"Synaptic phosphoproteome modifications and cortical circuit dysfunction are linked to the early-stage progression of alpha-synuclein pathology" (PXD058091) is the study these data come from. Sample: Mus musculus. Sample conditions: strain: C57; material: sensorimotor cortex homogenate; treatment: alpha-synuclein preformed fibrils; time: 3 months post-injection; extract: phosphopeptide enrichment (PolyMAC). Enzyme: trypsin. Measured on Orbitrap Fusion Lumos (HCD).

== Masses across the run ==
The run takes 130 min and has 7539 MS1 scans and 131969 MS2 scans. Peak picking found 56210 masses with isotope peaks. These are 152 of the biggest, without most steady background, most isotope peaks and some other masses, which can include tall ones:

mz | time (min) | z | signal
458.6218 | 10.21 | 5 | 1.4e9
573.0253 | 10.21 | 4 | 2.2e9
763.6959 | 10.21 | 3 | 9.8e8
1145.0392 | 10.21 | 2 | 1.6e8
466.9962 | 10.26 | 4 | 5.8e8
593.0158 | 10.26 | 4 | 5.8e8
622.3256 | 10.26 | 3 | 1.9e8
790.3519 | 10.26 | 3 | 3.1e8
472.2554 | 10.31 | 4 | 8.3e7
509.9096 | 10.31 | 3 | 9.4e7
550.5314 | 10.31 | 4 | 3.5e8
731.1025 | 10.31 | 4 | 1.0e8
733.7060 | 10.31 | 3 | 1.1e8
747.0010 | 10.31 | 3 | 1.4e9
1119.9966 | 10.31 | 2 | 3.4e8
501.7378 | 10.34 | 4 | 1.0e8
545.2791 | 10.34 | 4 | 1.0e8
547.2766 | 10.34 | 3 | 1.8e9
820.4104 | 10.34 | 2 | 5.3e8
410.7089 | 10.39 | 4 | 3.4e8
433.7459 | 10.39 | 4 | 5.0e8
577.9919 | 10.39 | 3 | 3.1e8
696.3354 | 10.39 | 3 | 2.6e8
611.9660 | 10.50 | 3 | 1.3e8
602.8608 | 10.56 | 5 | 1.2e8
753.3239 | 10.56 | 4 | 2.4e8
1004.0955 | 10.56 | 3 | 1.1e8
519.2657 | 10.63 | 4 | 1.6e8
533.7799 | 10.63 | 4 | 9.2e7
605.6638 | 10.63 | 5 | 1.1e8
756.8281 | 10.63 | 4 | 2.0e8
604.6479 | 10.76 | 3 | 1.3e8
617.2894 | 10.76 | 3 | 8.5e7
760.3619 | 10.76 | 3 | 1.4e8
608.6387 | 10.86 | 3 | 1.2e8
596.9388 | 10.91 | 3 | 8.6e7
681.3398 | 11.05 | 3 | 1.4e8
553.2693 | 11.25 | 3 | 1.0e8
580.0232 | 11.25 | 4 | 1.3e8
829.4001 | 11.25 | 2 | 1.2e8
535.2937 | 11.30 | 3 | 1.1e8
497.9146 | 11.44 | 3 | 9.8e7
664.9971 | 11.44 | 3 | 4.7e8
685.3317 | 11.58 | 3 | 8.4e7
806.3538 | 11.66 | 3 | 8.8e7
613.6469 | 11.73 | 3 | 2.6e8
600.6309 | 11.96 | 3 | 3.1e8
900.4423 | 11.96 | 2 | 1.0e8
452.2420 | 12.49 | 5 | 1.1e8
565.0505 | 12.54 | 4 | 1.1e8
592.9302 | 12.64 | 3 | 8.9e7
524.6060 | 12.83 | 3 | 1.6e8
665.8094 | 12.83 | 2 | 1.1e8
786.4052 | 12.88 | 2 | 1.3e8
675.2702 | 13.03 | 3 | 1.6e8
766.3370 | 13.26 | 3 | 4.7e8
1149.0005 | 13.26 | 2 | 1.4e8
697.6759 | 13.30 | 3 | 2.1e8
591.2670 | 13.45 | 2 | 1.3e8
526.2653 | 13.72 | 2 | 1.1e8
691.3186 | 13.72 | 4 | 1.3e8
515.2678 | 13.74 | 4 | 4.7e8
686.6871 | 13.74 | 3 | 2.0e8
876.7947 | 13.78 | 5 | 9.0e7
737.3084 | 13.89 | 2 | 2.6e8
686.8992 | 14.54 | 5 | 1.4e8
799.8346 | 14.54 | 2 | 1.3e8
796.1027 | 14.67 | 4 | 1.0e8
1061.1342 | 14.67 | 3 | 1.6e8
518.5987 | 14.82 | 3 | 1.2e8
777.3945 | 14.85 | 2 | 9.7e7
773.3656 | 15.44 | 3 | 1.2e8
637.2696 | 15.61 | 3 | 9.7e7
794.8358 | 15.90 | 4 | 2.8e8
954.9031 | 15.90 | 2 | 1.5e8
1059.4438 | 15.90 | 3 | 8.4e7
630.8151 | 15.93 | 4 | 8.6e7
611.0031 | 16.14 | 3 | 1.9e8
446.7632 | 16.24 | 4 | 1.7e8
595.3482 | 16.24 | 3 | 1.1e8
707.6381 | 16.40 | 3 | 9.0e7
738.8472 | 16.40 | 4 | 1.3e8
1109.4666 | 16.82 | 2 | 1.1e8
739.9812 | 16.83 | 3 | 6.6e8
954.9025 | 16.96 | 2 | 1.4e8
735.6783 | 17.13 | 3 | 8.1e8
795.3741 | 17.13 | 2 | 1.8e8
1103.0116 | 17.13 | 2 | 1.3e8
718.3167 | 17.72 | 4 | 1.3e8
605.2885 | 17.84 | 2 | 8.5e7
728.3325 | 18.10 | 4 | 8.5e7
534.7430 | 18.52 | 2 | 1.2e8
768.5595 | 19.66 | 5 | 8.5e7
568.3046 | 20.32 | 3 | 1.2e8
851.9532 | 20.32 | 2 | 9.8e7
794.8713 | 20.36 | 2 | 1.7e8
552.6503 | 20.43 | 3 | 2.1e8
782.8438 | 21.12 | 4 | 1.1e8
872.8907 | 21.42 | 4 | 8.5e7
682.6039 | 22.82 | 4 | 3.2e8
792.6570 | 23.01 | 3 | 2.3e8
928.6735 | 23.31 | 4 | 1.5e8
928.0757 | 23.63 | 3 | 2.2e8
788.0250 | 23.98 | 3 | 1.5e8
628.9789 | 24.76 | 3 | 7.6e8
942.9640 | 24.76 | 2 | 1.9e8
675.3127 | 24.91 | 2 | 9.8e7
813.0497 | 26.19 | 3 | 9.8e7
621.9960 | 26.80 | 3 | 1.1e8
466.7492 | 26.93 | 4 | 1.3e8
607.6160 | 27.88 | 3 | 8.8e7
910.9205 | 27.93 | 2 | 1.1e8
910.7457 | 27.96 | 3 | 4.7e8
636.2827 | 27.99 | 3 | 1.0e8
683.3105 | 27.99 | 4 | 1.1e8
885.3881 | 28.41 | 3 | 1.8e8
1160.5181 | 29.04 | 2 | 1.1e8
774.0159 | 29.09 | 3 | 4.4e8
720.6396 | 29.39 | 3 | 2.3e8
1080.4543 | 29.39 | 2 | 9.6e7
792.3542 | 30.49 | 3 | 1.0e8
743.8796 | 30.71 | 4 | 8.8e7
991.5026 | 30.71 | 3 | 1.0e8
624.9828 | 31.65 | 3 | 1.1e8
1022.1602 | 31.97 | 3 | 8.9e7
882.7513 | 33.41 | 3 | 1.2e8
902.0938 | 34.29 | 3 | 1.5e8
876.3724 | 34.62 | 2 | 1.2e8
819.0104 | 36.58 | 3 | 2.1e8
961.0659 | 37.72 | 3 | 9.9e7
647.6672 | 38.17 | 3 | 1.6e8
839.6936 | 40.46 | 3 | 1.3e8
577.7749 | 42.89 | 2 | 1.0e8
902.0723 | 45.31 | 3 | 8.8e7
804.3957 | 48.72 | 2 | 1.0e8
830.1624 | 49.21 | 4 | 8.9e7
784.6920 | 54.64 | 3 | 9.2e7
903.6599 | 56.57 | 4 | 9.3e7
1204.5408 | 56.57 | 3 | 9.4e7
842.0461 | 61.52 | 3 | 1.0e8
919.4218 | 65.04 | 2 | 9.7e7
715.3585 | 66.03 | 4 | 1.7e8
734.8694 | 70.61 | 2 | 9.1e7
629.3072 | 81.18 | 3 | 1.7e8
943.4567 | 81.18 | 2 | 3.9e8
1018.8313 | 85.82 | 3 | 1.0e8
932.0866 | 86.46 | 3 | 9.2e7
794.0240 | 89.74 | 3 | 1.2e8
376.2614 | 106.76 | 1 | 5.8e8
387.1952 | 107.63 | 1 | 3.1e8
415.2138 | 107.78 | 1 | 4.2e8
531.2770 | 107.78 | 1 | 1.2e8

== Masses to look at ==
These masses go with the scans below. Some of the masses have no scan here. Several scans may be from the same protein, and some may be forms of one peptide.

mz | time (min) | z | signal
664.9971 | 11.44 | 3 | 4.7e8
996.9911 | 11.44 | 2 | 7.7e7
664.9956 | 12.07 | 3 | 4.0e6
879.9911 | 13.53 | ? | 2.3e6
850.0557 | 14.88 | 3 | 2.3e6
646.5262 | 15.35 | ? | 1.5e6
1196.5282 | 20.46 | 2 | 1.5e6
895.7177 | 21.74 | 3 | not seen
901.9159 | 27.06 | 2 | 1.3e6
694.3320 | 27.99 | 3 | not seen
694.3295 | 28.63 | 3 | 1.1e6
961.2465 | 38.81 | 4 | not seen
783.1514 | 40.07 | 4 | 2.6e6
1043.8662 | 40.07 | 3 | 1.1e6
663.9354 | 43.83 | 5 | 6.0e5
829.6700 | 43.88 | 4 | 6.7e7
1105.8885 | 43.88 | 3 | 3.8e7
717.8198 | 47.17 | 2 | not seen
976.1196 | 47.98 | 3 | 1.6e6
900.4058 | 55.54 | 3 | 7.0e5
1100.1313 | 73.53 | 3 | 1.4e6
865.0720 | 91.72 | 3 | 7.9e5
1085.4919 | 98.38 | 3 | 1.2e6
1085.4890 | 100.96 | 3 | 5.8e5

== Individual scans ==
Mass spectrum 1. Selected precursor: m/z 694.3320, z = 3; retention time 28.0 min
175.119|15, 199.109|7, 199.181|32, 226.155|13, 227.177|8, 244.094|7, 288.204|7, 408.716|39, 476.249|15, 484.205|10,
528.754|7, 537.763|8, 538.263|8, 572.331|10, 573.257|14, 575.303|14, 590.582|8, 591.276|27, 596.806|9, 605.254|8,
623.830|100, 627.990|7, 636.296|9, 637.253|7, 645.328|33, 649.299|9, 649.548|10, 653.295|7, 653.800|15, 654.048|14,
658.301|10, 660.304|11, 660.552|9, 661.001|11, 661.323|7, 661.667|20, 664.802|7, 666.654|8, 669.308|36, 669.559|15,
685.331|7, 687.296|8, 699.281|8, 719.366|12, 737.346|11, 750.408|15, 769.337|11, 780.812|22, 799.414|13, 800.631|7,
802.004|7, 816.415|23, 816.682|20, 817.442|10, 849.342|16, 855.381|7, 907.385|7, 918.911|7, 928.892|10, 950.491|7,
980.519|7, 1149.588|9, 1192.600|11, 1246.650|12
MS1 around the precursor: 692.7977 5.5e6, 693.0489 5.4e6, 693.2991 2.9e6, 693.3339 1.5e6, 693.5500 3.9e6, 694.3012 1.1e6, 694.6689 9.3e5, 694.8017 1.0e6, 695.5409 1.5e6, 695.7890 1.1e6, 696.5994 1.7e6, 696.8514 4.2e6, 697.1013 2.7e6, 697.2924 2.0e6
Top hit: TPTDS(ph)PGVPPSANAHHLFR [leaning, 70%]; alternatively T(ph)PTDSPGVPPSANAHHLFR [doubtful, 15%]; alternatively TPT(ph)DSPGVPPSANAHHLFR [doubtful, 5%]
Source protein: Ribosomal protein S6 kinase alpha-2 (Rps6ka2, Q9WUT3)
Peaks accounted for, taking the likeliest candidate: {"175.119": "y(1)", "199.109": "b(2)", "484.205": "b(5)-H3PO4", "538.263": "PPSANA internal", "572.331": "y(4)", "575.303": "y(10)²⁺", "623.830": "y(11)²⁺", "661.667": "precursor-H3PO4³⁺", "737.346": "b(8)-H3PO4", "750.408": "y(14)²⁺", "1149.588": "y(10)", "1246.650": "y(11)"}

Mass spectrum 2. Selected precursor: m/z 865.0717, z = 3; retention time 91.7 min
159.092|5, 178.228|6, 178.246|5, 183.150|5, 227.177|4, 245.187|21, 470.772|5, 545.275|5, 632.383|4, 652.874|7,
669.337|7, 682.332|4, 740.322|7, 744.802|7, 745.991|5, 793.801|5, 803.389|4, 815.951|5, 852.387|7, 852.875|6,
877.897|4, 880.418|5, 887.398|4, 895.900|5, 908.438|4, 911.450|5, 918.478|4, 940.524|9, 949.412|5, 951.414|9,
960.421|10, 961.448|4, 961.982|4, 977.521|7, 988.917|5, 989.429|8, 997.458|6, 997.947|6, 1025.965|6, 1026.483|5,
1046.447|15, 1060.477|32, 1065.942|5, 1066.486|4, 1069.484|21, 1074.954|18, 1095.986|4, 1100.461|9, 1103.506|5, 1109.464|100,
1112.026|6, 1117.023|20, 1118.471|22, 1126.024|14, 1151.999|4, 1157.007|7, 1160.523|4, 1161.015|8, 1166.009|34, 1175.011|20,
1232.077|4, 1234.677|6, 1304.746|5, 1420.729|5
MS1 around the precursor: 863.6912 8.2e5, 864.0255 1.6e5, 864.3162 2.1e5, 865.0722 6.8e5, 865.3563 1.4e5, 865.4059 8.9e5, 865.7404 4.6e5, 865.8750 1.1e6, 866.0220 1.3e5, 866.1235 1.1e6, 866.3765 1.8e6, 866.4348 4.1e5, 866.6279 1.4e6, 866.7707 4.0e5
Top hit: SRQDS(ph)ILSSFTHYTSEGDGSLLL [tentative, 45%]; alternatively S(ph)RQDSILSSFTHYTSEGDGSLLL [doubtful, 15%]; alternatively SRQDSILS(ph)SFTHYTSEGDGSLLL [doubtful, 10%]; alternatively SRQDSILSS(ph)FTHYTSEGDGSLLL [doubtful, 10%]; alternatively something else [doubtful, 20%]
Source protein: CX3C chemokine receptor 1 (Cx3cr1, Q9Z0D9), if the peptide is right
Peaks accounted for, taking the likeliest candidate: {"227.177": "y(2)-H2O", "245.187": "y(2)", "669.337": "b(6)-H3PO4", "803.389": "b(14)-H3PO4²⁺", "852.387": "b(14)²⁺", "887.398": "b(15)-NH3²⁺", "895.900": "b(15)²⁺", "949.412": "b(8)-H2O", "951.414": "b(16)-H2O²⁺", "960.421": "b(16)²⁺", "988.917": "b(17)²⁺", "997.458": "b(18)-H3PO4²⁺", "1025.965": "b(19)-H3PO4²⁺", "1046.447": "b(18)²⁺", "1065.942": "b(19)-H2O²⁺", "1069.484": "b(20)-H3PO4²⁺", "1074.954": "b(19)²⁺", "1109.464": "b(20)-H2O²⁺", "1118.471": "b(20)²⁺", "1126.024": "b(21)-H3PO4²⁺", "1166.009": "b(21)-H2O²⁺", "1175.011": "b(21)²⁺"}

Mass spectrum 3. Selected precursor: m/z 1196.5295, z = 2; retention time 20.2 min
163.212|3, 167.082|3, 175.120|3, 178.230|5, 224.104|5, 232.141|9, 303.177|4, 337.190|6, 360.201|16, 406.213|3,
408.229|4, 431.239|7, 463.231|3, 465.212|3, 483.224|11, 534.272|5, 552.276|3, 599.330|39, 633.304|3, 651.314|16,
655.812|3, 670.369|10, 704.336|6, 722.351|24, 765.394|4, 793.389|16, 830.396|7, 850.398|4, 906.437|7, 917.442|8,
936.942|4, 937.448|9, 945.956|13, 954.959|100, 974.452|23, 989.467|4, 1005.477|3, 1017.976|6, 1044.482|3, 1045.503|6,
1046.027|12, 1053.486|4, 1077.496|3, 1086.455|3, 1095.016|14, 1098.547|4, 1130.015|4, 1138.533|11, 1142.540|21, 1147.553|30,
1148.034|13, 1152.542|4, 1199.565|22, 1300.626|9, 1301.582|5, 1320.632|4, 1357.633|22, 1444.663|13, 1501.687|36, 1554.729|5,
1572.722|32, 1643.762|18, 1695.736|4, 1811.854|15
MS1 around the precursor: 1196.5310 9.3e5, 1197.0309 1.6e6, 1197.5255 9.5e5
Top hit: STAGS(ph)PPAAAGSGTGPAGSC(cam)APAAGAGR [confident, 98%]
Source protein: Glucocorticoid-induced transcript 1 protein (Glcci1, Q8K3I9)
Peaks accounted for: {"175.120": "y(1)", "232.141": "y(2)", "303.177": "y(3)", "337.190": "PPAA internal", "360.201": "y(4)", "408.229": "PPAAA internal", "431.239": "y(5)", "483.224": "b(6)-H3PO4", "599.330": "y(7)", "651.314": "b(8)-H3PO4", "670.369": "y(8)", "722.351": "b(9)-H3PO4", "793.389": "b(10)-H3PO4", "830.396": "y(9)", "906.437": "y(22)²⁺", "937.448": "b(12)-H3PO4", "945.956": "y(23)-H2O²⁺", "954.959": "y(23)²⁺", "974.452": "y(11)", "989.467": "y(24)-H3PO4²⁺", "1017.976": "y(25)-H3PO4²⁺", "1053.486": "y(26)-H3PO4²⁺", "1142.540": "y(13)", "1152.542": "b(15)-H3PO4", "1199.565": "y(14)", "1300.626": "y(15)", "1320.632": "b(17)-H3PO4", "1357.633": "y(16)", "1444.663": "y(17)", "1501.687": "y(18)", "1554.729": "y(19)-H2O", "1572.722": "y(19)", "1643.762": "y(20)", "1695.736": "b(21)-H3PO4", "1811.854": "y(22)"}

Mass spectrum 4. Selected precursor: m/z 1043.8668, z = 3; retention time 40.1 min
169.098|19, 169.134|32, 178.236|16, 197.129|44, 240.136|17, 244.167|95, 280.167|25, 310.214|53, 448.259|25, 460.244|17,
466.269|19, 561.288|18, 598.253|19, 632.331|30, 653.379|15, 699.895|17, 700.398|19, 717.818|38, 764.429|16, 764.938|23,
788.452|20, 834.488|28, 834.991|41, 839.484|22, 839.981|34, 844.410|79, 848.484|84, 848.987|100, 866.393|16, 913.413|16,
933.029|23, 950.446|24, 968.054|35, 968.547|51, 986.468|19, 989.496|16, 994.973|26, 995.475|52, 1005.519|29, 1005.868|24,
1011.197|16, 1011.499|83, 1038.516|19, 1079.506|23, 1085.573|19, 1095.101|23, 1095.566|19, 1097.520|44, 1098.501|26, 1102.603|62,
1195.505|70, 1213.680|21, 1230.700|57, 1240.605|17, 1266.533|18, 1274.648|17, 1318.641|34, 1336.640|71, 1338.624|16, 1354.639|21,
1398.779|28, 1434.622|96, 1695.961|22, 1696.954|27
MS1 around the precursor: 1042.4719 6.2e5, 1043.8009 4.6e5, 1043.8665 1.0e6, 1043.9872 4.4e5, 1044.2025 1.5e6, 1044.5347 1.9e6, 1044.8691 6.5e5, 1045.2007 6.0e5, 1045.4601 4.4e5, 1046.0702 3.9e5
Top hit: PVLLNNHSNLKPAPTVPAAPSS(ph)PDATSEPK [fairly confident, 90%]; alternatively PVLLNNHSNLKPAPTVPAAPS(ph)SPDATSEPK [doubtful, 5%]
Source protein: Cell cycle exit and neuronal differentiation protein 1 (Cend1, Q9JKC6)
Peaks accounted for, taking the likeliest candidate: {"169.098": "PA internal", "169.134": "a(2)", "197.129": "b(2)", "240.136": "PAA internal", "244.167": "y(2)", "310.214": "b(3)", "460.244": "y(4)", "466.269": "PAPTV internal", "561.288": "y(5)", "598.253": "y(11)²⁺", "632.331": "y(6)", "699.895": "b(13)²⁺", "700.398": "b(13)²⁺ M+1", "717.818": "y(14)²⁺", "788.452": "b(7)", "839.484": "b(16)-H2O²⁺", "839.981": "b(16)-NH3²⁺", "844.410": "y(8)", "848.484": "b(16)²⁺", "848.987": "b(16)²⁺ M+1", "866.393": "y(17)²⁺", "913.413": "y(9)-H3PO4", "950.446": "y(19)²⁺", "968.054": "b(19)²⁺", "968.547": "b(19)²⁺ M+1", "1011.197": "precursor-H3PO4³⁺", "1085.573": "b(10)-NH3", "1097.520": "y(11)-H3PO4", "1102.603": "b(10)", "1195.505": "y(11)", "1213.680": "b(11)-NH3", "1230.700": "b(11)", "1240.605": "b(24)-H2O²⁺", "1266.533": "y(12)", "1336.640": "y(14)-H3PO4", "1398.779": "b(13)", "1434.622": "y(14)", "1695.961": "b(16)", "1696.954": "b(16) M+1"}

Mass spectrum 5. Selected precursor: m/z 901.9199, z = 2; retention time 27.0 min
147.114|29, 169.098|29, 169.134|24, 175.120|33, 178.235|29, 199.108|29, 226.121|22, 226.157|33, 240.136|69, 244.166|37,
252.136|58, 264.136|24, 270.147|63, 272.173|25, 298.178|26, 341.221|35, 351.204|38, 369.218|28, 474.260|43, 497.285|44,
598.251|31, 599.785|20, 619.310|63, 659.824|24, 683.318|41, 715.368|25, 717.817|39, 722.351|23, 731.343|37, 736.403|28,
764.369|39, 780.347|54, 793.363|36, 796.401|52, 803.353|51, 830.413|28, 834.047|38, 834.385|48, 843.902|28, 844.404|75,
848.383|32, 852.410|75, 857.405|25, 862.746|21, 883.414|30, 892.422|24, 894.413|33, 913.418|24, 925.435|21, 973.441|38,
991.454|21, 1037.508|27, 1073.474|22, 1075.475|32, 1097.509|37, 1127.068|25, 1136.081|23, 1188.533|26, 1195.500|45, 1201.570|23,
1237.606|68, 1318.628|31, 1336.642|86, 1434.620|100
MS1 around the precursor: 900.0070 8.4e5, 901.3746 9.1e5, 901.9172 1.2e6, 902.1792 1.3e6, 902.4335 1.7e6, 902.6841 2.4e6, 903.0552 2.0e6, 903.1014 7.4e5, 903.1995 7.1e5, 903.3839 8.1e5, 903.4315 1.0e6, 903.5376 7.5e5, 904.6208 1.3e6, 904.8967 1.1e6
Against scan 4, this peptide measures about 1326.75 Da lighter. The peaks in common include that scan's y(2), y(8), y(11), y(11)²⁺, y(14) and y(14)²⁺. Shifted by that mass: that scan's b(16) to 369.218 (b(4) here).
Top hit: APTVPAAPSS(ph)PDATSEPK [leaning, 80%]; alternatively APTVPAAPS(ph)SPDATSEPK [doubtful, 5%]; alternatively something else [doubtful, 15%]
Source protein: Cell cycle exit and neuronal differentiation protein 1 (Cend1, Q9JKC6)
Peaks accounted for, taking the likeliest candidate: {"147.114": "y(1)", "169.098": "b(2)", "226.157": "y(2)-H2O", "240.136": "PAA internal", "244.166": "y(2)", "252.136": "b(3)-H2O", "270.147": "b(3)", "298.178": "PTV internal", "341.221": "a(4)", "351.204": "b(4)-H2O", "369.218": "b(4)", "598.251": "y(11)²⁺", "717.817": "y(14)²⁺", "844.404": "y(8)", "857.405": "y(17)-H2O²⁺", "913.418": "y(9)-H3PO4", "1097.509": "y(11)-H3PO4", "1195.500": "y(11)", "1336.642": "y(14)-H3PO4", "1434.620": "y(14)"}

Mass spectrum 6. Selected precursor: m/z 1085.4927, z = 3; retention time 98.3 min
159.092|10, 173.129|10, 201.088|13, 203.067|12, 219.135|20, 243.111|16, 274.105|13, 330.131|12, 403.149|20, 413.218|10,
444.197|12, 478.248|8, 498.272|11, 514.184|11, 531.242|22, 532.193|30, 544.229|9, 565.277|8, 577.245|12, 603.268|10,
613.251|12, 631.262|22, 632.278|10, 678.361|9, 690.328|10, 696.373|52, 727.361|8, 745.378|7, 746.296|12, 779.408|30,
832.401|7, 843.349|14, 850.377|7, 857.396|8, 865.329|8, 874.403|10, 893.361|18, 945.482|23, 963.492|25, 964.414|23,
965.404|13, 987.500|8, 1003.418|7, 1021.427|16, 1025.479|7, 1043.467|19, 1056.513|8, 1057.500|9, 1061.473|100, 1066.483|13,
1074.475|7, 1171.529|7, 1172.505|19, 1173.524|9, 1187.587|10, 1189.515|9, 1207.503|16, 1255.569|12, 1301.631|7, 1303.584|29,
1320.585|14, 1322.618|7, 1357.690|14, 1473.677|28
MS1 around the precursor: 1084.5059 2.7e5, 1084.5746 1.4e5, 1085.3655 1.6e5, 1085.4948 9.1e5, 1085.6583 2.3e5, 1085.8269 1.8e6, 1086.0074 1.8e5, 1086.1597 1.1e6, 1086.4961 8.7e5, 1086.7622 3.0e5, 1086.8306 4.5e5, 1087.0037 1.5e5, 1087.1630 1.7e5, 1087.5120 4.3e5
Top hit: SDAEEVDFAGWLC(cam)STIGLNQPST(ph)PTHAASI [fairly confident, 90%]; alternatively SDAEEVDFAGWLC(cam)STIGLNQPS(ph)TPTHAASI [doubtful, 10%]
Source protein: Dual specificity mitogen-activated protein kinase kinase 1 (Map2k1, P31938)
Peaks accounted for, taking the likeliest candidate: {"159.092": "W immonium", "201.088": "AE internal", "203.067": "b(2)", "219.135": "y(2)", "243.111": "NQ internal", "274.105": "b(3)", "330.131": "AEE internal", "403.149": "b(4)", "413.218": "GLNQ internal", "478.248": "PTHAA internal", "498.272": "y(5)", "514.184": "b(5)-H2O", "531.242": "y(10)²⁺", "532.193": "b(5)", "565.277": "PTHAAS internal", "603.268": "a(6)", "613.251": "b(6)-H2O", "631.262": "b(6)", "678.361": "y(7)-H2O", "696.373": "y(7)", "746.296": "b(7)", "779.408": "y(8)-H3PO4", "893.361": "b(8)", "963.492": "y(10)-H3PO4", "964.414": "y(9)", "1003.418": "b(10)-H2O", "1021.427": "b(10)", "1043.467": "y(10)-H2O", "1061.473": "y(10)", "1171.529": "y(11)-H2O", "1172.505": "y(11)-NH3", "1207.503": "b(11)", "1303.584": "y(12)", "1320.585": "b(12)", "1473.677": "y(14)"}

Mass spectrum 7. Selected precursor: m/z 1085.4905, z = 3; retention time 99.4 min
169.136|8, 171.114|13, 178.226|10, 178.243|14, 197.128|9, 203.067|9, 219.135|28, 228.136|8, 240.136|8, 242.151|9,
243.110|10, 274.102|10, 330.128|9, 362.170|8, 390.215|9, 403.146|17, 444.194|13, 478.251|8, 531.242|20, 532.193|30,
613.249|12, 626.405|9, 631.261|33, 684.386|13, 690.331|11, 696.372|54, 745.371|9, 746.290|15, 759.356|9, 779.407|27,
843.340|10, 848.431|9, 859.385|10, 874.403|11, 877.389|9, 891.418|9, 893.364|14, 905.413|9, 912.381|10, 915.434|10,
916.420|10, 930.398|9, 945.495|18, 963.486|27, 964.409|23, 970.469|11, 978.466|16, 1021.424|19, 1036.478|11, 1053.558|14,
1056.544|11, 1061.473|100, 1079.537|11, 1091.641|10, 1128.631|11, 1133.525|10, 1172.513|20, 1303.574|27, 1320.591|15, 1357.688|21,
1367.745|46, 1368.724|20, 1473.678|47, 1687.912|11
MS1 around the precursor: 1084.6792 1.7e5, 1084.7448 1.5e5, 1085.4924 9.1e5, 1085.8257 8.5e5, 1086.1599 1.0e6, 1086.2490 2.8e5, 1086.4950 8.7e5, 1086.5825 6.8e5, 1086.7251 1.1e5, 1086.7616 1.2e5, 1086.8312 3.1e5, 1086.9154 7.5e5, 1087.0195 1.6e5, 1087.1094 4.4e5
The same precursor as scan 6. Shared peaks include scan 6's b(10), b(12), y(2), y(7), y(10), y(10)²⁺, y(12) and y(14).
Top hit: SDAEEVDFAGWLC(cam)STIGLNQPST(ph)PTHAASI [confident, 99%]
Source protein: Dual specificity mitogen-activated protein kinase kinase 1 (Map2k1, P31938)
Peaks accounted for: {"171.114": "IG internal", "203.067": "b(2)", "219.135": "y(2)", "228.136": "LN internal", "243.110": "NQ internal", "274.102": "b(3)", "390.215": "y(8)-H3PO4²⁺", "403.146": "b(4)", "531.242": "y(10)²⁺", "532.193": "b(5)", "613.249": "b(6)-H2O", "631.261": "b(6)", "696.372": "y(7)", "746.290": "b(7)", "779.407": "y(8)-H3PO4", "859.385": "y(8)-H2O", "877.389": "y(8)", "893.364": "b(8)", "963.486": "y(10)-H3PO4", "964.409": "b(9)", "1021.424": "b(10)", "1061.473": "y(10)", "1172.513": "y(11)-NH3", "1303.574": "y(12)", "1320.591": "b(12)", "1473.678": "y(14)"}

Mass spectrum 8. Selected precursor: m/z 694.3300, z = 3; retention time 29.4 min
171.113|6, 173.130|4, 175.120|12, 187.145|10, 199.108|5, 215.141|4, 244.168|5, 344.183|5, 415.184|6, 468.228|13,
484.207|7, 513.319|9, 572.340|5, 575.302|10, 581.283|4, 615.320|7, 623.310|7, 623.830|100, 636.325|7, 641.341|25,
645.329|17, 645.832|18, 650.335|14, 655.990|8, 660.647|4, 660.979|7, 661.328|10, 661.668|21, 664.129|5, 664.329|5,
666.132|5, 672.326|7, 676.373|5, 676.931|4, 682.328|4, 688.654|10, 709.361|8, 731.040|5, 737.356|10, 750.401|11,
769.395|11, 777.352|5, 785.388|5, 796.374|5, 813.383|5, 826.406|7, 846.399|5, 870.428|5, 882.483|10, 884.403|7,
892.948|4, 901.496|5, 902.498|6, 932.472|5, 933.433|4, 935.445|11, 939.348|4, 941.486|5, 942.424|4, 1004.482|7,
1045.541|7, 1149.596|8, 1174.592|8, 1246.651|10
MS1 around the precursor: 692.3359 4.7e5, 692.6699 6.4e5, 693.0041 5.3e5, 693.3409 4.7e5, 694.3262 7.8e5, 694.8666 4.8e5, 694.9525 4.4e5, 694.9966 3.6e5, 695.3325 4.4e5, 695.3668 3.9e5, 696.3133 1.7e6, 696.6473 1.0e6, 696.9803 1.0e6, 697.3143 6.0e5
Top hit: TPTDS(ph)PGVPPSANAHHLFR [fairly confident, 90%]
Source protein: Ribosomal protein S6 kinase alpha-2 (Rps6ka2, Q9WUT3)
Peaks accounted for: {"171.113": "a(2)", "175.120": "y(1)", "199.108": "b(2)", "415.184": "b(4)", "484.207": "b(5)-H3PO4", "575.302": "y(10)²⁺", "615.320": "y(11)-NH3²⁺", "623.830": "y(11)²⁺", "660.647": "y(18)³⁺", "660.979": "y(18)³⁺ M+1", "661.668": "precursor-H3PO4³⁺", "688.654": "precursor-NH3³⁺", "737.356": "b(8)-H3PO4", "750.401": "y(14)²⁺", "892.948": "y(17)-H3PO4²⁺", "933.433": "y(17)-NH3²⁺", "1149.596": "y(10)", "1246.651": "y(11)"}
Probably co-isolated: TIEYLQPNPASR (2+), giving b(2) 215.141, b(3) 344.183, y(6) 641.341, y(7) 769.395, y(8) 882.483, y(10) 1174.592

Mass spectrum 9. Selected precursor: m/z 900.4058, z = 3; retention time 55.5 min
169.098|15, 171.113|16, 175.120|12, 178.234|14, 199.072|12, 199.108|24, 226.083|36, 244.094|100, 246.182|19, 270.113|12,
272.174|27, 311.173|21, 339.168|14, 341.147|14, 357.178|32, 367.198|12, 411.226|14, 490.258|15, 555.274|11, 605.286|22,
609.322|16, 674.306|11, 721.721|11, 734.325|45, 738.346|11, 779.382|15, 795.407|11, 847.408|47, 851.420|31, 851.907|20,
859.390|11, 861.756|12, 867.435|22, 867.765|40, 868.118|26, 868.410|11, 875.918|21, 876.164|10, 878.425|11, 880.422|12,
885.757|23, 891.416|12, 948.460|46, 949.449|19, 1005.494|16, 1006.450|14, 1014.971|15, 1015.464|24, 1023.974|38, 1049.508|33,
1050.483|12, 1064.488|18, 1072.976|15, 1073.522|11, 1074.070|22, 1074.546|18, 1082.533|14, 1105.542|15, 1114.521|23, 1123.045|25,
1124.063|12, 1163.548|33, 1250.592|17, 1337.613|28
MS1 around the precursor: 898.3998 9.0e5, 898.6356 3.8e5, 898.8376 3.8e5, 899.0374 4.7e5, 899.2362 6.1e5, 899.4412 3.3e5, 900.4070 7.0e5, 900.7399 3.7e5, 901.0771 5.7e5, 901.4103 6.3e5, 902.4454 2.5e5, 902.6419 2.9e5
Top hit: ENIPTPALES(ph)TESSNTTIEDEDVK [leaning, 75%]; alternatively ENIPTPALEST(ph)ESSNTTIEDEDVK [doubtful, 20%]
Source protein: Calcium/calmodulin-dependent protein kinase II, delta (Camk2d, F6RWZ9)
Peaks accounted for, taking the likeliest candidate: {"169.098": "PA internal", "171.113": "PT-CO internal", "199.108": "PT internal", "226.083": "b(2)-H2O", "244.094": "b(2)", "246.182": "y(2)", "339.168": "b(3)-H2O", "357.178": "b(3)", "367.198": "PTPA internal", "411.226": "PALE internal", "490.258": "y(4)", "555.274": "b(5)", "605.286": "y(5)", "734.325": "y(6)", "847.408": "y(7)", "948.460": "y(8)", "1023.974": "y(19)-H3PO4²⁺", "1049.508": "y(9)", "1072.976": "y(19)²⁺", "1123.045": "y(21)-H3PO4²⁺", "1163.548": "y(10)", "1250.592": "y(11)", "1337.613": "y(12)"}

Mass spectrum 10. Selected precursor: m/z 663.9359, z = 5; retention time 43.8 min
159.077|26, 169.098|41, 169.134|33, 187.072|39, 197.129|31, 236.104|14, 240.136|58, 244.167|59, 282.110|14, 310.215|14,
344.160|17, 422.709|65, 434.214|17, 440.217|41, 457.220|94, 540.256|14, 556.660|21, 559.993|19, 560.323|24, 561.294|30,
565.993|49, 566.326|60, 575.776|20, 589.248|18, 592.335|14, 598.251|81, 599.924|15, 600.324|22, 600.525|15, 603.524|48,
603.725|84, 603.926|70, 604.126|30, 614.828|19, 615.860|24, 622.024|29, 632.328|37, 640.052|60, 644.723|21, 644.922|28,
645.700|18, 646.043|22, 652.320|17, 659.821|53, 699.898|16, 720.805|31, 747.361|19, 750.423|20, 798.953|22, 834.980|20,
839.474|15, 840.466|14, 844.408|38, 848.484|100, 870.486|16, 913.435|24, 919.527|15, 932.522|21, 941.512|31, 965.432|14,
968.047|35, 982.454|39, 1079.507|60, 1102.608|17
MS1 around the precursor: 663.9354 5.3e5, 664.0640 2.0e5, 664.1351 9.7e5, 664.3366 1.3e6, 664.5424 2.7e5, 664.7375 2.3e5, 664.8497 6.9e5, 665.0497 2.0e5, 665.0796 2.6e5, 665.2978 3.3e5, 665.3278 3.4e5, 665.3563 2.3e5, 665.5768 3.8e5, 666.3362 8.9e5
Compared with scan 4, the neutral mass is about 186.06 Da heavier. The peaks in common include scan 4's y(2), y(5), y(6), y(8) and y(11)²⁺. Moved by the same mass, divided by the ion's charge: that scan's b(16)²⁺ to 941.512 (b(18)²⁺ here).
Top hit: ADPVLLNNHSNLKPAPTVPAAPSS(ph)PDATSEPK [fairly confident, 85%]; alternatively something else [doubtful, 15%]
Source protein: Cell cycle exit and neuronal differentiation protein 1 (Cend1, Q9JKC6)
Peaks accounted for: {"159.077": "a(2)", "187.072": "b(2)", "240.136": "PAA internal", "244.167": "y(2)", "310.215": "PVL internal", "422.709": "y(8)²⁺", "457.220": "y(9)-H3PO4²⁺", "561.294": "y(5)", "589.248": "y(11)-H2O²⁺", "598.251": "y(11)²⁺", "632.328": "y(6)", "747.361": "y(7)", "844.408": "y(8)", "913.435": "y(9)-H3PO4", "932.522": "b(18)-H2O²⁺", "941.512": "b(18)²⁺"}

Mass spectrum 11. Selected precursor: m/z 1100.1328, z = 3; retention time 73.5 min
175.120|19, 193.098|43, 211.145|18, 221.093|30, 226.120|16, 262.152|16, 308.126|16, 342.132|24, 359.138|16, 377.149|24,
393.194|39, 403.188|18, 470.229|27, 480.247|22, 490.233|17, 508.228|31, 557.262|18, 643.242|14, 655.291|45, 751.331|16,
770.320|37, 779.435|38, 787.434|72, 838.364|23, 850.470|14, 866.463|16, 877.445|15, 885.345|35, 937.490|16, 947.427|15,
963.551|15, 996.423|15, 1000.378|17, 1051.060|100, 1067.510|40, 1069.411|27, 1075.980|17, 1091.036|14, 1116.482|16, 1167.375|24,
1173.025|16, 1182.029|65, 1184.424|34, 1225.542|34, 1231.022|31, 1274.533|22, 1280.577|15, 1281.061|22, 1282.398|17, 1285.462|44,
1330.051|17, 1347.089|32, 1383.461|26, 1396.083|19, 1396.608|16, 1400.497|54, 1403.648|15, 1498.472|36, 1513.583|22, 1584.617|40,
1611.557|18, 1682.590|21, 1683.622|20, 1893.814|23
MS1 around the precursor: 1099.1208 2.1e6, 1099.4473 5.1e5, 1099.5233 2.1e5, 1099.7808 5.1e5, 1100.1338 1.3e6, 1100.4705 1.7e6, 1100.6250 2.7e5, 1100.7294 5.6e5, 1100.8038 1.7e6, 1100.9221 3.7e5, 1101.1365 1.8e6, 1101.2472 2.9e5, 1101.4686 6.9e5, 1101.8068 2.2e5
Top hit: GYSSLDQSPDEKPLVALDTDS(ph)DDDFDMSR [confident, 99%]
Source protein: Protein FAM219A (Fam219a, Q9D772)
Peaks accounted for: {"175.120": "y(1)", "193.098": "a(2)", "211.145": "PL internal", "221.093": "b(2)", "262.152": "y(2)", "308.126": "b(3)", "342.132": "PDE internal", "377.149": "b(4)-H2O", "393.194": "y(3)", "403.188": "SSLD internal", "470.229": "PDEK internal", "490.233": "b(5)-H2O", "508.228": "y(4)", "643.242": "y(11)-H3PO4²⁺", "655.291": "y(5)", "751.331": "b(7)", "770.320": "y(6)", "838.364": "b(8)", "885.345": "y(7)", "947.427": "y(17)-H3PO4²⁺", "1000.378": "y(8)", "1069.411": "y(9)-H3PO4", "1075.980": "y(19)-H3PO4²⁺", "1167.375": "y(9)", "1182.029": "y(21)-H3PO4²⁺", "1184.424": "y(10)-H3PO4", "1225.542": "y(22)-H3PO4²⁺", "1231.022": "y(21)²⁺", "1274.533": "y(22)²⁺", "1282.398": "y(10)", "1285.462": "y(11)-H3PO4", "1330.051": "y(23)-NH3²⁺", "1347.089": "b(25)-H3PO4²⁺", "1383.461": "y(11)", "1396.083": "b(25)²⁺", "1400.497": "y(12)-H3PO4", "1403.648": "y(25)-H3PO4²⁺", "1498.472": "y(12)", "1513.583": "y(13)-H3PO4", "1584.617": "y(14)-H3PO4", "1611.557": "y(13)", "1682.590": "y(14)", "1893.814": "y(17)-H3PO4"}

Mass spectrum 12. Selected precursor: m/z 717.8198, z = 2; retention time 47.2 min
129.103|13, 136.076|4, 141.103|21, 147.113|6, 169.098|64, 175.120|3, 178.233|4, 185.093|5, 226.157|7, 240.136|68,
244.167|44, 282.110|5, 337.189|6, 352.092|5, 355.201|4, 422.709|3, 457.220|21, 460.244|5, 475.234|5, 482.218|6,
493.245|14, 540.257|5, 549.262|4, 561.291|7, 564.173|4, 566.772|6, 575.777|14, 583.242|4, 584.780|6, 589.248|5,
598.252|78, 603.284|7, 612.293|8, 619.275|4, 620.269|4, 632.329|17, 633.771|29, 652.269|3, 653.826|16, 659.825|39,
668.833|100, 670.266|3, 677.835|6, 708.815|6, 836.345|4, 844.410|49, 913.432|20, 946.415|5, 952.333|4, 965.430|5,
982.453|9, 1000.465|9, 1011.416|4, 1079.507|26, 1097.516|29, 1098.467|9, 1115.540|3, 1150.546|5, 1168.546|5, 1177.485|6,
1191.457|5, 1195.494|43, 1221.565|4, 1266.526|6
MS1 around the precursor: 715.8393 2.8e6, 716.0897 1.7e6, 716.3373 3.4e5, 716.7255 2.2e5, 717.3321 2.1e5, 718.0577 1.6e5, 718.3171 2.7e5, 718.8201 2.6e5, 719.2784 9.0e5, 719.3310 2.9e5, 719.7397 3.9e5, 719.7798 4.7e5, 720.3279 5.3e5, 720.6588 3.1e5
Against scan 4, this peptide measures about 1694.95 Da lighter. The peaks in common include that scan's y(2), y(4), y(5), y(6), y(8), y(11), y(11)²⁺ and y(12).
Top hit: PAAPSS(ph)PDATSEPK [confident, 99%]
Source protein: Cell cycle exit and neuronal differentiation protein 1 (Cend1, Q9JKC6)
Peaks accounted for: {"129.103": "y(1)-H2O", "141.103": "a(2)", "147.113": "y(1)", "169.098": "b(2)", "185.093": "PS internal", "226.157": "y(2)-H2O", "240.136": "b(3)", "244.167": "y(2)", "337.189": "b(4)", "352.092": "PSS(ph) internal", "355.201": "y(3)-H2O", "422.709": "y(8)²⁺", "457.220": "y(9)-H3PO4²⁺", "460.244": "y(4)", "493.245": "b(6)-H3PO4", "549.262": "y(11)-H3PO4²⁺", "561.291": "y(5)", "564.173": "PSS(ph)PD internal", "584.780": "y(12)-H3PO4²⁺", "589.248": "y(11)-H2O²⁺", "598.252": "y(11)²⁺", "632.329": "y(6)", "633.771": "y(12)²⁺", "668.833": "precursor-H3PO4²⁺", "670.266": "b(7)-H2O", "708.815": "precursor-H2O²⁺", "844.410": "y(8)", "913.432": "y(9)-H3PO4", "1000.465": "y(10)-H3PO4", "1011.416": "y(9)", "1097.516": "y(11)-H3PO4", "1168.546": "y(12)-H3PO4", "1177.485": "y(11)-H2O", "1191.457": "b(12)", "1195.494": "y(11)", "1266.526": "y(12)"}

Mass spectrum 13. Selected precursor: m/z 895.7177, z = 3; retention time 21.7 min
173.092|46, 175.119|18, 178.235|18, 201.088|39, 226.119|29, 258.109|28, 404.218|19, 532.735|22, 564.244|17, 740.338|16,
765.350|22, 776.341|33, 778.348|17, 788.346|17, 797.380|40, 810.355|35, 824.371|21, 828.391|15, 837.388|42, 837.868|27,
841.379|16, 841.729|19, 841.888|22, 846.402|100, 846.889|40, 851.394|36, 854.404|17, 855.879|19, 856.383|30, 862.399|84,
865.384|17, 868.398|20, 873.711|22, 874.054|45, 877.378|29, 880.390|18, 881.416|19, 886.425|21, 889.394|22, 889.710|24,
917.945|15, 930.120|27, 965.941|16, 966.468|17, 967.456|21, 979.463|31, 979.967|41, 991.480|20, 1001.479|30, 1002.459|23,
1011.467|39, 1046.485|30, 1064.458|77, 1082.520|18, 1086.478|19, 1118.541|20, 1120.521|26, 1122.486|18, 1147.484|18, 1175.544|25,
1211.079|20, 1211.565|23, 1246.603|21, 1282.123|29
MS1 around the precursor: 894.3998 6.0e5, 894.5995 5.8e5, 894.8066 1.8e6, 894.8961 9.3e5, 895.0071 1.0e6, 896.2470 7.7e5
Top hit: VEEHS(ph)PLERDSLM(ox)PSDEASESSR via the M+2 peak [tentative, 60%]; alternatively something else [tentative, 40%]
Source protein: Voltage-dependent L-type calcium channel subunit beta-3 (Cacnb3, P54285), if the peptide is right
Peaks accounted for: {"175.119": "y(1)", "532.735": "y(10)²⁺", "564.244": "b(5)-H3PO4", "765.350": "y(7)", "810.355": "b(13)²⁺", "841.888": "y(15)²⁺", "862.399": "precursor-H3PO4³⁺", "880.390": "y(8)", "889.394": "precursor-NH3³⁺", "979.463": "y(18)-CH4SO²⁺", "979.967": "y(18)-CH4SO²⁺ M+1", "1002.459": "y(18)-H2O²⁺", "1011.467": "y(18)²⁺", "1064.458": "y(10)"}

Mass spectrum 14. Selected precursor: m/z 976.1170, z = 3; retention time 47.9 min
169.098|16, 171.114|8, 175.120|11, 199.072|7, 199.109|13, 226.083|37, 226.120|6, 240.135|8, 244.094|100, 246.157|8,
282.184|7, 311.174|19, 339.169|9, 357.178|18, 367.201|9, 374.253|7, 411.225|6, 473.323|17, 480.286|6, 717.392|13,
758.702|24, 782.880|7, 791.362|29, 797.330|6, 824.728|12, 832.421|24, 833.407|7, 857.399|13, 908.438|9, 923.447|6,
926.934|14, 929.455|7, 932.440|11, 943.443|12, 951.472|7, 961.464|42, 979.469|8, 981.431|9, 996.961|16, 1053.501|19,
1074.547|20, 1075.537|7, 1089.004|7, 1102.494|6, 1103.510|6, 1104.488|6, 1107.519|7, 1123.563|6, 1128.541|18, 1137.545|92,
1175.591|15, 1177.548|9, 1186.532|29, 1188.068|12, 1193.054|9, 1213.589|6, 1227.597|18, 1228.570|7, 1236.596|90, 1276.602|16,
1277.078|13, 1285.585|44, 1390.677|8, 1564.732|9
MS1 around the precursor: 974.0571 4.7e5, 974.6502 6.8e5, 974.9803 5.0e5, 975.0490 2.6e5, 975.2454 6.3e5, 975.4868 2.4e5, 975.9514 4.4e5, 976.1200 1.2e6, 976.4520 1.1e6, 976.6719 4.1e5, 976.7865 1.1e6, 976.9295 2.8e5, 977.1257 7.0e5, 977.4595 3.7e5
Top hit: ENIPTPALES(ph)TESSNTTIEDEDVKAR [leaning, 75%]; alternatively ENIPTPALEST(ph)ESSNTTIEDEDVKAR [doubtful, 20%]
Source protein: Calcium/calmodulin-dependent protein kinase II, delta (Camk2d, F6RWZ9)
Peaks accounted for, taking the likeliest candidate: {"169.098": "PA internal", "171.114": "PT-CO internal", "175.120": "y(1)", "199.109": "PT internal", "226.083": "b(2)-H2O", "244.094": "b(2)", "246.157": "y(2)", "282.184": "PAL internal", "339.169": "b(3)-H2O", "357.178": "b(3)", "367.201": "PTPA internal", "374.253": "y(3)", "411.225": "PALE internal", "473.323": "y(4)", "480.286": "PTPAL internal", "717.392": "y(6)", "782.880": "y(14)²⁺", "832.421": "y(7)", "932.440": "y(17)-H3PO4²⁺", "961.464": "y(8)", "981.431": "y(17)²⁺", "996.961": "y(18)-H3PO4²⁺", "1053.501": "y(19)-H3PO4²⁺", "1074.547": "y(9)", "1102.494": "y(19)²⁺", "1137.545": "y(21)-H3PO4²⁺", "1175.591": "y(10)", "1186.532": "y(21)²⁺", "1188.068": "y(22)-H3PO4²⁺", "1236.596": "y(23)-H3PO4²⁺", "1277.078": "y(23)-NH3²⁺", "1285.585": "y(23)²⁺", "1390.677": "y(12)"}

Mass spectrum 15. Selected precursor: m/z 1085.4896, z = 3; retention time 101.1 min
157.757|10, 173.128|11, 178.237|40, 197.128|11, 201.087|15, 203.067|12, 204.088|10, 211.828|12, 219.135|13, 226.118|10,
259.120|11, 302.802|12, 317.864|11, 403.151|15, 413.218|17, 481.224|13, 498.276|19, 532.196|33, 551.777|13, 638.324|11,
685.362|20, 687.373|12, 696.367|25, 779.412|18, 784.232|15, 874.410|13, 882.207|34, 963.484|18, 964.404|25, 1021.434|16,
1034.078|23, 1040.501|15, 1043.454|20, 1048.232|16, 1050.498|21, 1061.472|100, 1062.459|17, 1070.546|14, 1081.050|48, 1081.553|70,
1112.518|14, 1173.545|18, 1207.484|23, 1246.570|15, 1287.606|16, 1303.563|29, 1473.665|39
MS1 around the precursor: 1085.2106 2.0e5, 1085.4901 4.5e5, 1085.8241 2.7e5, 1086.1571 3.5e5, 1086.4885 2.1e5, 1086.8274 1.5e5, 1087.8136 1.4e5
Same precursor as scan 7, but 2 min later. The peaks in common include scan 7's b(4), b(5), b(9), y(2), y(7), y(10), y(12) and y(14).
Top hit: SDAEEVDFAGWLC(cam)STIGLNQPST(ph)PTHAASI [fairly confident, 85%]; alternatively SDAEEVDFAGWLC(cam)STIGLNQPS(ph)TPTHAASI [doubtful, 5%]
Source protein: Dual specificity mitogen-activated protein kinase kinase 1 (Map2k1, P31938)
Peaks accounted for, taking the likeliest candidate: {"201.087": "AE internal", "203.067": "b(2)", "219.135": "y(2)", "226.118": "QP internal", "403.151": "b(4)", "413.218": "GLNQ internal", "498.276": "y(5)", "532.196": "b(5)", "696.367": "y(7)", "779.412": "y(8)-H3PO4", "963.484": "y(10)-H3PO4", "964.404": "b(9)", "1043.454": "y(10)-H2O", "1061.472": "y(10)", "1207.484": "b(11)", "1246.570": "y(23)-NH3²⁺", "1303.563": "y(12)", "1473.665": "y(14)"}

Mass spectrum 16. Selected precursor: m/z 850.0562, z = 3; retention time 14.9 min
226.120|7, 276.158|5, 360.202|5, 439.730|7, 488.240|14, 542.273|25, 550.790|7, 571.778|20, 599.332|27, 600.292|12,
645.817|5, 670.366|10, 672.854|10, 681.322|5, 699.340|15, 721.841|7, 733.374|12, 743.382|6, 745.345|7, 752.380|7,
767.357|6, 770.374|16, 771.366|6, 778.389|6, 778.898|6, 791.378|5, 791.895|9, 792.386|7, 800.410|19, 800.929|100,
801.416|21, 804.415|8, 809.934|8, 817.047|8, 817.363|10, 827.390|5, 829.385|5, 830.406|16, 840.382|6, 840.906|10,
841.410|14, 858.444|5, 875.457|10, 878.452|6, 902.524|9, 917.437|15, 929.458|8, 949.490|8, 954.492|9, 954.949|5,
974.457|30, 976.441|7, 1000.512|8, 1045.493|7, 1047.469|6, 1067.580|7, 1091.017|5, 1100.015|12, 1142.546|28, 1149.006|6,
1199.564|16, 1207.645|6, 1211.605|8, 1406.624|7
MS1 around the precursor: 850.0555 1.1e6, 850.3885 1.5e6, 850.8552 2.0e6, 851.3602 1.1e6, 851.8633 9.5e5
Against scan 3, the neutral mass is about 156.10 Da heavier. Recurring here: scan 3's y(4), y(7), y(8), y(9), y(11), y(13), y(14) and y(23)²⁺.
Top hit: RSTAGS(ph)PPAAAGSGTGPAGSC(cam)APAAGAGR [leaning, 70%]; alternatively RS(ph)TAGSPPAAAGSGTGPAGSC(cam)APAAGAGR [doubtful, 10%]; alternatively RST(ph)AGSPPAAAGSGTGPAGSC(cam)APAAGAGR [doubtful, 5%]
Source protein: Glucocorticoid-induced transcript 1 protein (Glcci1, Q8K3I9)
Peaks accounted for, taking the likeliest candidate: {"226.120": "GPA internal", "360.202": "y(4)", "439.730": "b(10)-H3PO4²⁺", "542.273": "b(6)-H3PO4", "571.778": "y(13)²⁺", "599.332": "y(7)", "600.292": "y(14)²⁺", "670.366": "y(8)", "830.406": "y(9)", "878.452": "b(10)-H3PO4", "917.437": "y(10)", "949.490": "b(11)-H3PO4", "954.949": "y(23)²⁺", "974.457": "y(11)", "976.441": "b(10)", "1045.493": "y(12)", "1047.469": "b(11)", "1142.546": "y(13)", "1199.564": "y(14)", "1406.624": "b(16)"}

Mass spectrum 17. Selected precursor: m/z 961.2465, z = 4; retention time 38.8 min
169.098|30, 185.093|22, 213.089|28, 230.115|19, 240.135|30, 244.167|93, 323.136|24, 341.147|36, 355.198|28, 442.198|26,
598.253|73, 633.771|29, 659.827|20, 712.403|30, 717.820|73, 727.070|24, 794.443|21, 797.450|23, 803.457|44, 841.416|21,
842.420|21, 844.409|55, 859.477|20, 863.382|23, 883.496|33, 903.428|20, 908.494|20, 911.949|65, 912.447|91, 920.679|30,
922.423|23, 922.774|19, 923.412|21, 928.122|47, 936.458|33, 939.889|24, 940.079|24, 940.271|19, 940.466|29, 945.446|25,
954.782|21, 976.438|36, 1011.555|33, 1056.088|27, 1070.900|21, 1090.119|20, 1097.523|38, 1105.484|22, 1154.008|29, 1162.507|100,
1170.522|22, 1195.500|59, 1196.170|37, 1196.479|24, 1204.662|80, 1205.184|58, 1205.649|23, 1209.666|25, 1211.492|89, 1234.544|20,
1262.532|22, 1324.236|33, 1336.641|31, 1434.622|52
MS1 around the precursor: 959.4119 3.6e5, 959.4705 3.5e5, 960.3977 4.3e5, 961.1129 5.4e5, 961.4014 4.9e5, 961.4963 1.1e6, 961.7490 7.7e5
Top hit: KTPAKADPVLLN(deam)NHSNLKPAPTVPAAPS(ph)SPDATSEPK [tentative, 45%]; alternatively KTPAKADPVLLNN(deam)HSNLKPAPTVPAAPS(ph)SPDATSEPK [doubtful, 30%]; alternatively KTPAKADPVLLNNHSN(deam)LKPAPTVPAAPS(ph)SPDATSEPK [doubtful, 10%]; alternatively something else [doubtful, 15%]
Source protein: Cell cycle exit and neuronal differentiation protein 1 (Cend1, Q9JKC6)
Peaks accounted for, taking the likeliest candidate: {"240.135": "PAA internal", "244.167": "y(2)", "355.198": "y(3)-H2O", "598.253": "y(11)²⁺", "633.771": "y(12)²⁺", "712.403": "b(7)", "717.820": "y(14)²⁺", "794.443": "b(15)²⁺", "803.457": "b(23)³⁺", "844.409": "y(8)", "859.477": "b(25)³⁺", "903.428": "y(26)³⁺", "1011.555": "b(19)-H2O²⁺", "1056.088": "b(20)²⁺", "1070.900": "b(31)³⁺", "1097.523": "y(11)-H3PO4", "1195.500": "y(11)", "1196.170": "b(23)-NH3²⁺", "1204.662": "b(23)²⁺", "1324.236": "b(26)²⁺", "1336.641": "y(14)-H3PO4", "1434.622": "y(14)"}

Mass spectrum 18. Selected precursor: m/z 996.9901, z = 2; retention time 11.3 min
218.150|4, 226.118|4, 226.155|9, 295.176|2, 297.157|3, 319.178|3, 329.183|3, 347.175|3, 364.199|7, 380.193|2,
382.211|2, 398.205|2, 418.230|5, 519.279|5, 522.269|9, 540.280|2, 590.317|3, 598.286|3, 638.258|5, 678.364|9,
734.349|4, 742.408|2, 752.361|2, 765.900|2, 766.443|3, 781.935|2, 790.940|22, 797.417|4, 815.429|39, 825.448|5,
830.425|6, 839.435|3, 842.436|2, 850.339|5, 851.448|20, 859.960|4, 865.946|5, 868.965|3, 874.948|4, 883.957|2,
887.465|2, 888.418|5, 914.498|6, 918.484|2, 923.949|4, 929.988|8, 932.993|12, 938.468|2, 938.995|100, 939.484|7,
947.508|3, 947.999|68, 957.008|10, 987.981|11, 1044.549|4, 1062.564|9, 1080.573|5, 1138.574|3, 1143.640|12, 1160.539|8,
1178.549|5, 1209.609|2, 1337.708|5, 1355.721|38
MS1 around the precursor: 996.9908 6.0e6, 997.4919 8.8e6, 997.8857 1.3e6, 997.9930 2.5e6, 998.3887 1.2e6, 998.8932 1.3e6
Top hit: SASS(ph)PKPDTKVPQATAEAK [confident, 98%]
Source protein: Cell cycle exit and neuronal differentiation protein 1 (Cend1, Q9JKC6)
Peaks accounted for: {"218.150": "y(2)", "226.118": "PQ internal", "226.155": "PK internal", "297.157": "PQA internal", "329.183": "y(3)-H2O", "398.205": "PQAT internal", "418.230": "y(4)", "519.279": "y(5)", "540.280": "b(6)-H3PO4", "590.317": "y(6)", "598.286": "PQATAE internal", "638.258": "b(6)", "678.364": "y(13)²⁺", "742.408": "y(14)²⁺", "752.361": "b(8)-H3PO4", "781.935": "y(15)-H2O²⁺", "790.940": "y(15)²⁺", "797.417": "y(8)-H2O", "815.429": "y(8)", "825.448": "y(16)-H3PO4²⁺", "839.435": "b(17)-H3PO4²⁺", "850.339": "b(8)", "868.965": "y(17)-H3PO4²⁺", "874.948": "b(18)-H3PO4²⁺", "888.418": "b(17)²⁺", "914.498": "y(9)", "947.999": "precursor-H3PO4²⁺", "987.981": "precursor-H2O²⁺", "1080.573": "b(11)-H3PO4", "1143.640": "y(11)", "1160.539": "b(11)-H2O", "1178.549": "b(11)", "1337.708": "y(13)-H2O", "1355.721": "y(13)"}

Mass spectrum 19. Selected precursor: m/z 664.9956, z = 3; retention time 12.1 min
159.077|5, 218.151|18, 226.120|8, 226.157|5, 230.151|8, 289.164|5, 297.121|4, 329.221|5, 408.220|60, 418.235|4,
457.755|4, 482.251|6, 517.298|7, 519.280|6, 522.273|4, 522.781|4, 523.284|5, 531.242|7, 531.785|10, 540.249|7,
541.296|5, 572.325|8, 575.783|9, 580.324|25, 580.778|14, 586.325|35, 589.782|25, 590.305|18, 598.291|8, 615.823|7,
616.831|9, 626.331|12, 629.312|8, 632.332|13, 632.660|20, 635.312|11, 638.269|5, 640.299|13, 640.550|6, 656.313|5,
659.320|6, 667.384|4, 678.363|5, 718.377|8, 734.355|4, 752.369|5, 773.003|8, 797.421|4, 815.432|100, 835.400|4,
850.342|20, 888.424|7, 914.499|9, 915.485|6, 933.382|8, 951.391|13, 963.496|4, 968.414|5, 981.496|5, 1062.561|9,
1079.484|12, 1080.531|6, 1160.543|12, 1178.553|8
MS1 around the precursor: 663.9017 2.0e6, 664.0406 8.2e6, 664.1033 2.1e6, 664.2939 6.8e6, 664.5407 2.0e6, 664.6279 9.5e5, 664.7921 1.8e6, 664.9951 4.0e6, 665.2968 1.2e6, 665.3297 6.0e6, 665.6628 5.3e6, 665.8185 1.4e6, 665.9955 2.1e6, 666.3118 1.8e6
Same neutral mass as scan 18, in a different charge state. The peaks in common include scan 18's b(11), b(17)²⁺, y(2), y(4), y(5), y(8), y(9) and y(13)²⁺.
Top hit: SASS(ph)PKPDTKVPQATAEAK [leaning, 80%]; alternatively SAS(ph)SPKPDTKVPQATAEAK [doubtful, 15%]
Source protein: Cell cycle exit and neuronal differentiation protein 1 (Cend1, Q9JKC6)
Peaks accounted for, taking the likeliest candidate: {"159.077": "b(2)", "218.151": "y(2)", "226.120": "PQ internal", "226.157": "PK internal", "230.151": "TK internal", "329.221": "TKV internal", "408.220": "y(8)²⁺", "418.235": "y(4)", "457.755": "y(9)²⁺", "519.280": "y(5)", "531.242": "b(10)-H2O²⁺", "540.249": "b(10)²⁺", "572.325": "y(11)²⁺", "580.778": "b(11)-H2O²⁺", "589.782": "b(11)²⁺", "598.291": "PQATAE internal", "632.332": "precursor-H3PO4³⁺", "659.320": "precursor-NH3³⁺", "667.384": "PKPDTK internal", "678.363": "y(13)²⁺", "718.377": "y(7)", "752.369": "b(8)-H3PO4", "797.421": "y(8)-H2O", "815.432": "y(8)", "850.342": "b(8)", "888.424": "b(17)²⁺", "914.499": "y(9)", "933.382": "b(9)-H2O", "951.391": "b(9)", "1079.484": "b(10)", "1160.543": "b(11)-H2O", "1178.553": "b(11)"}

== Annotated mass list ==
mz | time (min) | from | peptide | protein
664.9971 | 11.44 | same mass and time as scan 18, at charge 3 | SASS(ph)PKPDTKVPQATAEAK | Cend1
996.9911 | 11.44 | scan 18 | SASS(ph)PKPDTKVPQATAEAK | Cend1
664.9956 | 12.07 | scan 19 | SASS(ph)PKPDTKVPQATAEAK (site uncertain) | Cend1
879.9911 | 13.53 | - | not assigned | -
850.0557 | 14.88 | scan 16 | RSTAGS(ph)PPAAAGSGTGPAGSC(cam)APAAGAGR (site uncertain) | Glcci1
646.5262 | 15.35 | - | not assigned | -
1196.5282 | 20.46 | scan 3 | STAGS(ph)PPAAAGSGTGPAGSC(cam)APAAGAGR | Glcci1
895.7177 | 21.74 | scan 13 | VEEHS(ph)PLERDSLM(ox)PSDEASESSR via the M+2 peak (uncertain) | Cacnb3, if the peptide is right
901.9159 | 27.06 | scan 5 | APTVPAAPSS(ph)PDATSEPK (site uncertain) | Cend1
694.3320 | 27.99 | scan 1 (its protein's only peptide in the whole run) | TPTDS(ph)PGVPPSANAHHLFR (site uncertain) | Rps6ka2 (rests on one peptide)
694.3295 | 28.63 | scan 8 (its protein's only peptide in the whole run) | TPTDS(ph)PGVPPSANAHHLFR | Rps6ka2 (rests on one peptide)
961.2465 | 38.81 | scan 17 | KTPAKADPVLLN(deam)NHSNLKPAPTVPAAPS(ph)SPDATSEPK (uncertain) | Cend1
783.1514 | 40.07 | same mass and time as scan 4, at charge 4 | PVLLNNHSNLKPAPTVPAAPSS(ph)PDATSEPK (site uncertain) | Cend1
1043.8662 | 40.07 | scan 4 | PVLLNNHSNLKPAPTVPAAPSS(ph)PDATSEPK (site uncertain) | Cend1
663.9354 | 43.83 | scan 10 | ADPVLLNNHSNLKPAPTVPAAPSS(ph)PDATSEPK | Cend1
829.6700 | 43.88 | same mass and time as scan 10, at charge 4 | ADPVLLNNHSNLKPAPTVPAAPSS(ph)PDATSEPK | Cend1
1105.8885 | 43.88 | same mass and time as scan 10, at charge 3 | ADPVLLNNHSNLKPAPTVPAAPSS(ph)PDATSEPK | Cend1
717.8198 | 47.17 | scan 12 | PAAPSS(ph)PDATSEPK | Cend1
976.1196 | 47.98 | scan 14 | ENIPTPALES(ph)TESSNTTIEDEDVKAR (site uncertain) | Camk2d
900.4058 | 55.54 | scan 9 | ENIPTPALES(ph)TESSNTTIEDEDVK (site uncertain) | Camk2d
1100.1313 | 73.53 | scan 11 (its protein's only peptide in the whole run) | GYSSLDQSPDEKPLVALDTDS(ph)DDDFDMSR | Fam219a (rests on one peptide)
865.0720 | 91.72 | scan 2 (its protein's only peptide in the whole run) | SRQDS(ph)ILSSFTHYTSEGDGSLLL (only a guess) | Cx3cr1, if the peptide is right (rests on one peptide)
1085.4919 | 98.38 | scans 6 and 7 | SDAEEVDFAGWLC(cam)STIGLNQPST(ph)PTHAASI | Map2k1
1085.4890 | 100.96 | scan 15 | SDAEEVDFAGWLC(cam)STIGLNQPST(ph)PTHAASI (site uncertain) | Map2k1

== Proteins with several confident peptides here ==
- Scans 3 and 16: 2 peptides of Glucocorticoid-induced transcript 1 protein (Glcci1, Q8K3I9). These scans cover residues 21-49 of its 537 residues.
- Scans 4, 5, 10, 12, 17, 18 and 19: 6 peptides of Cell cycle exit and neuronal differentiation protein 1 (Cend1, Q9JKC6). These scans cover residues 7-25 and 62-98 of its 149 residues.
- Scans 9 and 14: 2 peptides of Calcium/calmodulin-dependent protein kinase II, delta (Camk2d, F6RWZ9). These scans cover residues 12-37 of its 169 residues.